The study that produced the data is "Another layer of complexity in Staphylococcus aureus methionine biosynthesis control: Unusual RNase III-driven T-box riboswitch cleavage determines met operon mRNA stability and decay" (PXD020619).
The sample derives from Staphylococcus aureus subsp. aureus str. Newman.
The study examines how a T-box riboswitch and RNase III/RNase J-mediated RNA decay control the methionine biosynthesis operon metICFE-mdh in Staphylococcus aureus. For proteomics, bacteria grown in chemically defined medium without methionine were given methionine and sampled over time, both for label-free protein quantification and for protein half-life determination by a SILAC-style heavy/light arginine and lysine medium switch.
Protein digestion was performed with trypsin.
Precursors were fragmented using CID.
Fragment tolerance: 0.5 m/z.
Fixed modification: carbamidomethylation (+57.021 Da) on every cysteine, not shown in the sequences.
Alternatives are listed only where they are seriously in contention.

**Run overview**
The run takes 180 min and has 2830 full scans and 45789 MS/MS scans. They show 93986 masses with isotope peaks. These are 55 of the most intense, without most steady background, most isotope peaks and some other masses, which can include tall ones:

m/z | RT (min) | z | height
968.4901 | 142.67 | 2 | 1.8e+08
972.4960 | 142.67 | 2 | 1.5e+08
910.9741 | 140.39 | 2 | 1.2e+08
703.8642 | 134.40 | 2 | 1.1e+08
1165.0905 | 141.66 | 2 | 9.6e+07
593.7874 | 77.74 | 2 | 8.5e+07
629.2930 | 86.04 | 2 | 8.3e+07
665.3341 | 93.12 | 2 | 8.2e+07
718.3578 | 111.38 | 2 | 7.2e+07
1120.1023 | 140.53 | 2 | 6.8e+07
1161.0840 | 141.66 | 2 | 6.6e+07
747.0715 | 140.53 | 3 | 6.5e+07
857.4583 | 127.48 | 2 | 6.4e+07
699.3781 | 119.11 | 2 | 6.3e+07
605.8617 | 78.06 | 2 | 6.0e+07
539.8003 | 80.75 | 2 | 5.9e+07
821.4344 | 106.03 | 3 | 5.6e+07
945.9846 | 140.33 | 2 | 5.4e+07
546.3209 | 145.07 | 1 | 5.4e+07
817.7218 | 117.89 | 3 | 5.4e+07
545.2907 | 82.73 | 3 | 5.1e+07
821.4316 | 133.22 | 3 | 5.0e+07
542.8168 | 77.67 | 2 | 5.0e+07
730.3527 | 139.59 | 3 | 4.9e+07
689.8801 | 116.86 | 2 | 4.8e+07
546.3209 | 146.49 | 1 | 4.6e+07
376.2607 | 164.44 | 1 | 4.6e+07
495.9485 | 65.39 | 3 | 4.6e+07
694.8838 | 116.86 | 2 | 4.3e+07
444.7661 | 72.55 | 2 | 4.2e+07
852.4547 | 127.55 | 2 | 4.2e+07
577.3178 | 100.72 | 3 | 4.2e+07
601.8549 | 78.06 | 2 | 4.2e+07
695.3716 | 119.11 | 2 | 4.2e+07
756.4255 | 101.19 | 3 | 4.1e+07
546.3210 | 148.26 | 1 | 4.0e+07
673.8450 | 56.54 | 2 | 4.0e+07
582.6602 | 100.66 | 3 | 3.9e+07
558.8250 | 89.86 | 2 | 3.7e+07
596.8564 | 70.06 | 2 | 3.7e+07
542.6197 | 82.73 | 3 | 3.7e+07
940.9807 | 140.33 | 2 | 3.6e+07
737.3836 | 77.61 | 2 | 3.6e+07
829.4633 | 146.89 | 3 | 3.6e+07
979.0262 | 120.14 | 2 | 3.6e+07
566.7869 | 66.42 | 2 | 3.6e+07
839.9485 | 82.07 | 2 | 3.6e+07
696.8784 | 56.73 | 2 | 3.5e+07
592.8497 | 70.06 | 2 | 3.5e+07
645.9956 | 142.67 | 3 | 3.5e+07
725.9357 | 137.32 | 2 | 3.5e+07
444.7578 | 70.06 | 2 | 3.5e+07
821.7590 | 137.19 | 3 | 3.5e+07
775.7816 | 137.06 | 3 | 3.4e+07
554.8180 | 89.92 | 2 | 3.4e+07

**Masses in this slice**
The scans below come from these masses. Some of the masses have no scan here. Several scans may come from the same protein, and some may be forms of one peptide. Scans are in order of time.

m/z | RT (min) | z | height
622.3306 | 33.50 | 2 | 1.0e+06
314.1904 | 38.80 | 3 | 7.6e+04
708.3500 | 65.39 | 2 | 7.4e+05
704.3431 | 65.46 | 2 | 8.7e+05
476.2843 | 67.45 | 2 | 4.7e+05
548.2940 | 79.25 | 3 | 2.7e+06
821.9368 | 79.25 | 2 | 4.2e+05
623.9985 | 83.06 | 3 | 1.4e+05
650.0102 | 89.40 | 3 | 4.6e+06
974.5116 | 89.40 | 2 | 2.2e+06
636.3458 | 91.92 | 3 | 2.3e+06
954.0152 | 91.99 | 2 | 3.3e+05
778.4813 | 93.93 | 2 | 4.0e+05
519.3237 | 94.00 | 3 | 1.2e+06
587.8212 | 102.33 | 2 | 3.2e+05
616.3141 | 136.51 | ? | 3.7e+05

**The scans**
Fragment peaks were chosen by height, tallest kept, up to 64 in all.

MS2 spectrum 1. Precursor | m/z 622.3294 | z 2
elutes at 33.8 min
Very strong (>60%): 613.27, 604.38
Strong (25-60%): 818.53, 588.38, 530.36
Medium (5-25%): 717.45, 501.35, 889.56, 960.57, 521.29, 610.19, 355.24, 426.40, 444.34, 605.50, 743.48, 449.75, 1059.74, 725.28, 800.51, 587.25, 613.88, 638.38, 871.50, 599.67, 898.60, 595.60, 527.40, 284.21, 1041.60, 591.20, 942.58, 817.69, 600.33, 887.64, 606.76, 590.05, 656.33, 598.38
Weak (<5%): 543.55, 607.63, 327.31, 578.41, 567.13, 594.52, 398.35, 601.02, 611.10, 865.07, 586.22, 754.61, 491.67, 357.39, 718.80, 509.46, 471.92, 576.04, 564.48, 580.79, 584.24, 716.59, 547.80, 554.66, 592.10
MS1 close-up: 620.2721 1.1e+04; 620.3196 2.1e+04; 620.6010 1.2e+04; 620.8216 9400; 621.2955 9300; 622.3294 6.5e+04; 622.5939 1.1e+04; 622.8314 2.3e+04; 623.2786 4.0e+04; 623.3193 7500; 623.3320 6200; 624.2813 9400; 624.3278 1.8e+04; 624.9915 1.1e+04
Candidate: AIVAATESGSTAR(+10)
Assignment confidence: almost certain
Peak labels:
284.21,b3
327.31,a4
355.24,b4
357.39,y3
398.35,a5
426.40,b5
444.34,y4
501.35,y5
509.46,b6-H2O
527.40,b6
530.36,y11^2
587.25,y12^2
588.38,y6
613.27,p-H2O^2
638.38,b7-H2O
656.33,b7
717.45,y7
743.48,b8
800.51,b9
818.53,y8
871.50,y9-H2O
887.64,b10
889.56,y9
942.58,y10-H2O
960.57,y10
1059.74,y11 or b12

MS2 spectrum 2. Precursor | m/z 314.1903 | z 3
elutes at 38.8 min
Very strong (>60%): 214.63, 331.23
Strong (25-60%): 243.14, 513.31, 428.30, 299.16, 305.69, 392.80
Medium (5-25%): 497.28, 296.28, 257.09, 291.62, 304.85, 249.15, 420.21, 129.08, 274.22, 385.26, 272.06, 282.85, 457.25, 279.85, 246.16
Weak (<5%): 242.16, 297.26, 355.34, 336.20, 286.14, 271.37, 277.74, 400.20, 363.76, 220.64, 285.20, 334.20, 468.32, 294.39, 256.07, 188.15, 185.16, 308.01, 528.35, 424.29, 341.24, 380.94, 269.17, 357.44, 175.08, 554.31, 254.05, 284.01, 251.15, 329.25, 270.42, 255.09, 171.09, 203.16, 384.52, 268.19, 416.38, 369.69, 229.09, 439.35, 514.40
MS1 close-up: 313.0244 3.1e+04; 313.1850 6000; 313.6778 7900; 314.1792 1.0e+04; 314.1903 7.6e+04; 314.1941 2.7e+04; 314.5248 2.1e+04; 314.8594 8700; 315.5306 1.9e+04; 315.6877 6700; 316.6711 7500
Candidate: KGVN(deam)LPGVR
Assignment confidence: highly likely
Peak labels:
214.63,y4^2
271.37,y5^2
274.22,y2
285.20,b3
305.69,b6^2
331.23,y3
400.20,b4
428.30,y4
513.31,b5
514.40,b5 isotope

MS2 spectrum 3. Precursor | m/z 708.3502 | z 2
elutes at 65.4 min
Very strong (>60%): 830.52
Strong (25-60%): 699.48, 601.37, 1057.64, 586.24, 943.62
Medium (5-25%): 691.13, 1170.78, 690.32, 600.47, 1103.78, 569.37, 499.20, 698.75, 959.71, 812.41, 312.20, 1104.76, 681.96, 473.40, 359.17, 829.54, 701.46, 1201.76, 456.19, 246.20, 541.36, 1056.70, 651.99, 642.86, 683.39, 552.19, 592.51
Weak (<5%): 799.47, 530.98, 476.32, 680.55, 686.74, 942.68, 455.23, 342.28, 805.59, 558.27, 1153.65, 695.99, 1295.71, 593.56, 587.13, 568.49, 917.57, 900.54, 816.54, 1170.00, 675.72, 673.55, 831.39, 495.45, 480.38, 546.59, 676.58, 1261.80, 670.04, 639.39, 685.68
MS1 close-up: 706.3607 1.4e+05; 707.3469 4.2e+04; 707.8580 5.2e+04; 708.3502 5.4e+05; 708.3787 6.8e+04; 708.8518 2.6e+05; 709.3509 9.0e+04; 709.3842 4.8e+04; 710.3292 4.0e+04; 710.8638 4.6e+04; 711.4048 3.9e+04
Candidate: MNLNIETTTQDK(+8)
Assignment confidence: almost certain
Peak labels:
246.20,b2
342.28,b3-NH3
359.17,b3
455.23,b4-H2O
456.19,b4-NH3
473.40,b4
499.20,y4
558.27,a5
568.49,b5-H2O
569.37,b5-NH3
586.24,b5 or y10^2
600.47,y5
683.39,y6-H2O
699.48,p-H2O^2
701.46,y6
799.47,b7-NH3
812.41,y7-H2O
816.54,b7
830.52,y7
831.39,y7 isotope
900.54,b8-NH3
917.57,b8
943.62,y8
1057.64,y9
1153.65,y10-NH3
1170.78,y10
1261.80,b11

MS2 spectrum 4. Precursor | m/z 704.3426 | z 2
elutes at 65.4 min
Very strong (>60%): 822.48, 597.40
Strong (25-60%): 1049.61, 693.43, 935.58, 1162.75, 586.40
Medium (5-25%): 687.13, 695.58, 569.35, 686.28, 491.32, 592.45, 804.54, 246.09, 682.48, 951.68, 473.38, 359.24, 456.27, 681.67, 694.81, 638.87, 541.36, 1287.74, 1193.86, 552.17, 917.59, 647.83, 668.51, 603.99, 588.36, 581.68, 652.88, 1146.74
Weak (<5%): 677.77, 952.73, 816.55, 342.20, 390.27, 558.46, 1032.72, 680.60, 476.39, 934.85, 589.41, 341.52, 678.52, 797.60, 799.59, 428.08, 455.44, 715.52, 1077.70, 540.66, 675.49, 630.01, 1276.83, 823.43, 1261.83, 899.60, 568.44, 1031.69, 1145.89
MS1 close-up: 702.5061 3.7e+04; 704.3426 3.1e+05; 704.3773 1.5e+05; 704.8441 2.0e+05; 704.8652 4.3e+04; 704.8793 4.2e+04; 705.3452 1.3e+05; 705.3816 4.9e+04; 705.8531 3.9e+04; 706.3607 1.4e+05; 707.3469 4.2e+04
Compared with scan 3, the neutral mass is about 8.02 Da lighter. Shared peaks include that scan's b2, b3, b4 and b7. Moved by the same mass: that scan's y4 to 491.32, y5 to 592.45, y6 to 693.43, y7 to 822.48, y8 to 935.58.
Candidate: MNLNIETTTQDK
Assignment confidence: almost certain
Peak labels:
246.09,b2
342.20,b3-NH3
359.24,b3
390.27,y3
455.44,b4-H2O
456.27,b4-NH3
473.38,b4
491.32,y4
558.46,a5
568.44,b5-H2O
569.35,b5-NH3
586.40,b5
592.45,y5
638.87,y11^2
675.49,y6-H2O
693.43,y6
695.58,p-H2O^2
715.52,b6
804.54,y7-H2O
816.55,b7
822.48,y7
823.43,y7 isotope
899.60,b8-H2O
935.58,y8
1031.69,y9-H2O
1049.61,y9
1146.74,b10
1162.75,y10
1276.83,y11

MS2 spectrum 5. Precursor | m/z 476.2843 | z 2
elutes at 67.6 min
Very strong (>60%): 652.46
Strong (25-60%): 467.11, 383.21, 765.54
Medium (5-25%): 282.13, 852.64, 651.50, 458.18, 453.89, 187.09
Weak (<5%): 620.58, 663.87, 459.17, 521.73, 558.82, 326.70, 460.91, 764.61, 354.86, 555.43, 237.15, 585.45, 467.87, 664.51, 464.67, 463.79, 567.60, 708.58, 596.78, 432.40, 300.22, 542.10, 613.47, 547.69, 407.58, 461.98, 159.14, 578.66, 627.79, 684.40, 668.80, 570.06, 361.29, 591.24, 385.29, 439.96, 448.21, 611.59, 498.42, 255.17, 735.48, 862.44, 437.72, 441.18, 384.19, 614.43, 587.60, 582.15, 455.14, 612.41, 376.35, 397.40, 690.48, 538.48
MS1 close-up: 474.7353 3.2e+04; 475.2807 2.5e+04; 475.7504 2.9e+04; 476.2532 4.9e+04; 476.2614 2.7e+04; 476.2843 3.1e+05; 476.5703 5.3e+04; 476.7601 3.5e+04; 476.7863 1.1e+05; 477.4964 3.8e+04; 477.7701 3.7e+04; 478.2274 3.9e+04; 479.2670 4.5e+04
Candidate: VSLPGITEK(+8)
Assignment confidence: almost certain
Peak labels:
187.09,b2
282.13,b3-H2O
300.22,b3
383.21,y7^2
467.11,p-H2O^2
555.43,y5
567.60,b6
651.50,b7-NH3
652.46,y6
765.54,y7
852.64,y8

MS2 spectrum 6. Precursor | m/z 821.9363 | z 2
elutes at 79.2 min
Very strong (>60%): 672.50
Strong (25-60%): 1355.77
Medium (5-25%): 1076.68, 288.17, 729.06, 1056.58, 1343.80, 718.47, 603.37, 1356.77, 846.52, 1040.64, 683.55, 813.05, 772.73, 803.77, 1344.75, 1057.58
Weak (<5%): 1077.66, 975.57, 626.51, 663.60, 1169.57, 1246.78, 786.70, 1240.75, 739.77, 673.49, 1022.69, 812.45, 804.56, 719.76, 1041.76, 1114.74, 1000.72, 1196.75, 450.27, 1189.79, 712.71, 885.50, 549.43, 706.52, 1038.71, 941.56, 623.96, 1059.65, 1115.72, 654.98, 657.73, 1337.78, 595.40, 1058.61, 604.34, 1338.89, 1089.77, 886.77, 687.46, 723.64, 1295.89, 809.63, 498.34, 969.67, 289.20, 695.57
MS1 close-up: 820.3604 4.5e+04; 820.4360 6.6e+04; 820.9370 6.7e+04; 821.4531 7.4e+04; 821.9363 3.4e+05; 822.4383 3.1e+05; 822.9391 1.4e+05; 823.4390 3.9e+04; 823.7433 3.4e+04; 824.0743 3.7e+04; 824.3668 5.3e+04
Relative to scan 5, this peptide measures about 691.30 Da heavier. Moved by the same mass, divided by the ion's charge: that scan's y5 to 1246.78 (y11 here), y6 to 1343.80 (y12 here), y7^2 to 729.06 (y13^2 here).
Candidate: VSLPGITEKDAEDIR
Assignment confidence: almost certain
Peak labels:
288.17,y2
549.43,b6-H2O
603.37,y5
604.34,y5 isotope
672.50,y12^2
718.47,y6
729.06,y13^2
772.73,y14^2
813.05,p-H2O^2
846.52,y7
975.57,y8
1022.69,b10-H2O
1040.64,b10
1041.76,b10 isotope
1076.68,y9
1077.66,y9 isotope
1189.79,y10
1240.75,b12
1246.78,y11
1337.78,b13-H2O
1338.89,b13-H2O isotope
1343.80,y12
1344.75,y12 isotope
1355.77,b13
1356.77,b13 isotope

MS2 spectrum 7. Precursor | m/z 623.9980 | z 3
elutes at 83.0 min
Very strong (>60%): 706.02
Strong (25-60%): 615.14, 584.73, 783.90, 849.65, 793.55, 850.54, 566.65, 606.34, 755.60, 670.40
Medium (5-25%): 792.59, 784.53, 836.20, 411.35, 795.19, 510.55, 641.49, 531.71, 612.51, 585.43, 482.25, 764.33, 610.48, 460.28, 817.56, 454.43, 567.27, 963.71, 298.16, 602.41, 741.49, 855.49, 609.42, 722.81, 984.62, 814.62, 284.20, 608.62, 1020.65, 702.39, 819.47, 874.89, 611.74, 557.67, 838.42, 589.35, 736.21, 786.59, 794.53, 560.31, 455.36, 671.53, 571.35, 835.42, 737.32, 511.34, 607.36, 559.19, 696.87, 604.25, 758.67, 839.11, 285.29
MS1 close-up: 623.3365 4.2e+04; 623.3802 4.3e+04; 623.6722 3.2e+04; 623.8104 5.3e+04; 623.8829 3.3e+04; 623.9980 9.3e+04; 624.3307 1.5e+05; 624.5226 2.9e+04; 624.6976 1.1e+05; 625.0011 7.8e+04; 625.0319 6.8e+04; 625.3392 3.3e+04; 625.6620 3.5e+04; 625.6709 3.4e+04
Candidate: GDMGVEIPPEK(+8)VPMVQK(+8)
Assignment confidence: almost certain
Peak labels:
460.28,b5
566.65,y15^3
584.73,y10^2
589.35,b6
610.48,y5
641.49,y11^2
670.40,b13-H2O^2
702.39,b7
706.02,y12^2
755.60,y13^2
783.90,y14^2
849.65,y15^2

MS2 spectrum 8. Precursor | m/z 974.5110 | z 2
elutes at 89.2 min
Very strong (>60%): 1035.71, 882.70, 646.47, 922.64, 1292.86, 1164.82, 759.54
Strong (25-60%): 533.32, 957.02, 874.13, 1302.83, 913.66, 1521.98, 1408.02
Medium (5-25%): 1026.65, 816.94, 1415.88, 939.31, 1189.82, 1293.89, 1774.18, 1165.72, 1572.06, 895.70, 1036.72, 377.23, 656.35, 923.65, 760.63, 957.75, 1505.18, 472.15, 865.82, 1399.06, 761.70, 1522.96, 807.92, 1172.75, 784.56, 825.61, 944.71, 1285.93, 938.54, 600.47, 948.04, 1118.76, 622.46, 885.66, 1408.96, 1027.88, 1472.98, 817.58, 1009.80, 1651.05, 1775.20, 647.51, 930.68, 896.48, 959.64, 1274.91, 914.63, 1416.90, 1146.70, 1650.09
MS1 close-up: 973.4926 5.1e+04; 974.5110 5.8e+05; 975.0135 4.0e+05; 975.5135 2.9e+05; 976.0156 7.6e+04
Candidate: ALNQNDKELYILGVSDR
Assignment confidence: almost certain
Peak labels:
377.23,y3
533.32,y5
646.47,y6
647.51,y6 isotope
656.35,b6
759.54,y7
760.63,y7 isotope
784.56,b7
825.61,y14^2
882.70,y15^2
885.66,a8
913.66,b8
914.63,b8 isotope
922.64,y8
923.65,y8 isotope
939.31,y16^2
1026.65,b9
1035.71,y9
1036.72,y9 isotope
1146.70,y10-H2O
1164.82,y10
1165.72,y10 isotope
1172.75,b10-NH3
1189.82,b10
1292.86,y11
1293.89,y11 isotope
1302.83,b11
1408.02,y12
1408.96,y12 isotope
1415.88,b12
1416.90,b12 isotope
1472.98,b13
1521.98,y13
1522.96,y13 isotope
1572.06,b14
1650.09,y14
1651.05,y14 isotope
1774.18,b16
1775.20,b16 isotope

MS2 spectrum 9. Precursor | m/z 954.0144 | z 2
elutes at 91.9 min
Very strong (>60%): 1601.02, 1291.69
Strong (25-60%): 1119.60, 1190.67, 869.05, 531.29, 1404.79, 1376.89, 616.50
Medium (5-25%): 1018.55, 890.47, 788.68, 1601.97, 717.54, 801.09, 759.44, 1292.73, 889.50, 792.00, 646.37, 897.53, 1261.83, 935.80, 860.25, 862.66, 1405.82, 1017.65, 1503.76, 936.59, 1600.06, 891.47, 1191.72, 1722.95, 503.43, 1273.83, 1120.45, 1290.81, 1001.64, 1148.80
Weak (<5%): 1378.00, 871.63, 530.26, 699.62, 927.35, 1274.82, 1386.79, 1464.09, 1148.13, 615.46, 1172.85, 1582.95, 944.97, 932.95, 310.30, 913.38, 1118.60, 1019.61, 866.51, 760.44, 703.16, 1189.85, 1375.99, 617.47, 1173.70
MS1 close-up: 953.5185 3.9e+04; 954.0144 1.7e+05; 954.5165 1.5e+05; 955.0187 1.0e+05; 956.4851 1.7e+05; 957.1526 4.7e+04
Candidate: LGK(+8)PVITATQMLDSMQR(+10)
Assignment confidence: almost certain
Peak labels:
503.43,b5
531.29,y4
616.50,b6
617.47,b6 isotope
646.37,y5
699.62,b7-H2O
703.16,y12^2
717.54,b7
759.44,y6
760.44,y6 isotope
788.68,b8
792.00,y14-H2O^2
801.09,y14^2
860.25,y15-H2O^2
869.05,y15^2
871.63,b9-H2O
889.50,b9
890.47,y7
891.47,y7 isotope
897.53,y16^2
1001.64,y8-NH3
1017.65,b10
1018.55,y8
1019.61,y8 isotope
1119.60,y9
1120.45,y9 isotope
1148.80,b11
1190.67,y10
1191.72,y10 isotope
1261.83,b12
1291.69,y11
1292.73,y11 isotope
1376.89,b13
1378.00,b13 isotope
1386.79,y12-H2O
1404.79,y12
1405.82,y12 isotope
1503.76,y13
1582.95,y14-H2O
1601.02,y14
1601.97,y14 isotope
1722.95,b16

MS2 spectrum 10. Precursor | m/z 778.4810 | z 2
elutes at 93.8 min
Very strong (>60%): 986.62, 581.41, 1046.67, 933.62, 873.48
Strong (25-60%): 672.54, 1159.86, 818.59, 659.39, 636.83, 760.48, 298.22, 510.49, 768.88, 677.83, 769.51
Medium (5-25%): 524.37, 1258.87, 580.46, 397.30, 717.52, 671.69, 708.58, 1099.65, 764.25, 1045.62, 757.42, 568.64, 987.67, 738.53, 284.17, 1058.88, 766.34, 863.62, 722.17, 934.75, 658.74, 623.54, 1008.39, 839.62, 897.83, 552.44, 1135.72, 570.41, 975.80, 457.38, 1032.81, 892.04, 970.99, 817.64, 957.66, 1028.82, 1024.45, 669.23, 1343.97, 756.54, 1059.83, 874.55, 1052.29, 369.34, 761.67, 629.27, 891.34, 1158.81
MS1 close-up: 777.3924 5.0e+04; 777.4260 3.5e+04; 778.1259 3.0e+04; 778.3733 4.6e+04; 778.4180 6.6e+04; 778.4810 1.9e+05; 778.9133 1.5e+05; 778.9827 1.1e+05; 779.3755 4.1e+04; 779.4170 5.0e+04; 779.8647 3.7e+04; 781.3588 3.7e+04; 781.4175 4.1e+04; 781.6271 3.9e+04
Candidate: IVAILLDTK(+8)GPEIR(+10)
Assignment confidence: almost certain
Peak labels:
284.17,b3
298.22,y2
369.34,a4
397.30,b4
510.49,b5
524.37,y4
580.46,y10^2
581.41,y5
623.54,b6
636.83,y11^2
672.54,y12^2
717.52,y6
722.17,y13^2
738.53,b7
769.51,p-H2O^2
818.59,y7
839.62,b8
933.62,y8
934.75,y8 isotope
957.66,b9-H2O
975.80,b9
1032.81,b10
1046.67,y9
1159.86,y10
1258.87,b12
1343.97,y12

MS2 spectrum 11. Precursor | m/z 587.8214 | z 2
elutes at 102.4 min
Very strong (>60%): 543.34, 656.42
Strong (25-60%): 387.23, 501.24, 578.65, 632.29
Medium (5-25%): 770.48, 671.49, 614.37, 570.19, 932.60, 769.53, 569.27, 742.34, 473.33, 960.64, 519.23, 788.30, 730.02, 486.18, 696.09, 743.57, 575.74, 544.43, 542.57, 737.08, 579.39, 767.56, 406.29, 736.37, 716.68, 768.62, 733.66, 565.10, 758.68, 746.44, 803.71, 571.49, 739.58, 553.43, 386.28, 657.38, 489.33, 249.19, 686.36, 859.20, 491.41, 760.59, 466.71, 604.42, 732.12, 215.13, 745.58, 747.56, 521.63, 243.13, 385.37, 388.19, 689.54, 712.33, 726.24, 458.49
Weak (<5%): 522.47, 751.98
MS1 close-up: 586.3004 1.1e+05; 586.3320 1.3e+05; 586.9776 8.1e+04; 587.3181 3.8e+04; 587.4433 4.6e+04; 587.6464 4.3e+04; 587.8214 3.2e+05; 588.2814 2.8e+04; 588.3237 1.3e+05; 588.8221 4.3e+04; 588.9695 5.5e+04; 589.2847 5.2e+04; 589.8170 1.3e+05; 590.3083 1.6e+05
Candidate: ELYILGVSDR(+10)
Assignment confidence: almost certain
Peak labels:
215.13,a2
243.13,b2
385.37,y7^2
387.23,y3
406.29,b3
486.18,y4
491.41,a4
501.24,b4-H2O
519.23,b4
543.34,y5
544.43,y5 isotope
578.65,p-H2O^2
604.42,a5
614.37,b5-H2O
632.29,b5
656.42,y6
657.38,y6 isotope
671.49,b6-H2O
689.54,b6
769.53,y7
770.48,b7-H2O
788.30,b7
932.60,y8

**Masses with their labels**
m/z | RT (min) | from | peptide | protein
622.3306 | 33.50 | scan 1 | AIVAATESGSTAR(+10) | pyk
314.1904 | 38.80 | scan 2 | KGVN(deam)LPGVR | pyk
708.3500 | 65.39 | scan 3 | MNLNIETTTQDK(+8) | rsbV
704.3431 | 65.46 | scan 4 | MNLNIETTTQDK | rsbV
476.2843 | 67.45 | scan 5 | VSLPGITEK(+8) | pyk
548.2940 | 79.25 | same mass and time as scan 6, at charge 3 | VSLPGITEKDAEDIR | pyk
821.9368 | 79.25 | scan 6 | VSLPGITEKDAEDIR | pyk
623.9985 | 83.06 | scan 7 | GDMGVEIPPEK(+8)VPMVQK(+8) | pyk
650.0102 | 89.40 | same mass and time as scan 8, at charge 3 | ALNQNDKELYILGVSDR | rsbV
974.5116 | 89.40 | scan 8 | ALNQNDKELYILGVSDR | rsbV
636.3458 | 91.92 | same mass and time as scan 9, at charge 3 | LGK(+8)PVITATQMLDSMQR(+10) | pyk
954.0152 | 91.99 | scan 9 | LGK(+8)PVITATQMLDSMQR(+10) | pyk
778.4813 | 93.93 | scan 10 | IVAILLDTK(+8)GPEIR(+10) | pyk
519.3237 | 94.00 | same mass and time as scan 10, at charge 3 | IVAILLDTK(+8)GPEIR(+10) | pyk
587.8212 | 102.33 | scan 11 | ELYILGVSDR(+10) | rsbV
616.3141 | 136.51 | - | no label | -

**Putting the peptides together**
- Scans 1, 2, 5, 6, 7, 9 and 10: 7 peptides of Pyruvate kinase (pyk, Q99TG5). These scans cover residues 60-73, 156-179, 244-260, 269-285 and 374-386 of its 585 residues.
- Scans 3, 4, 8 and 11: 3 peptides of Anti-sigma-B factor antagonist (rsbV, P66837). These scans cover residues 1-12 and 69-85 of its 108 residues.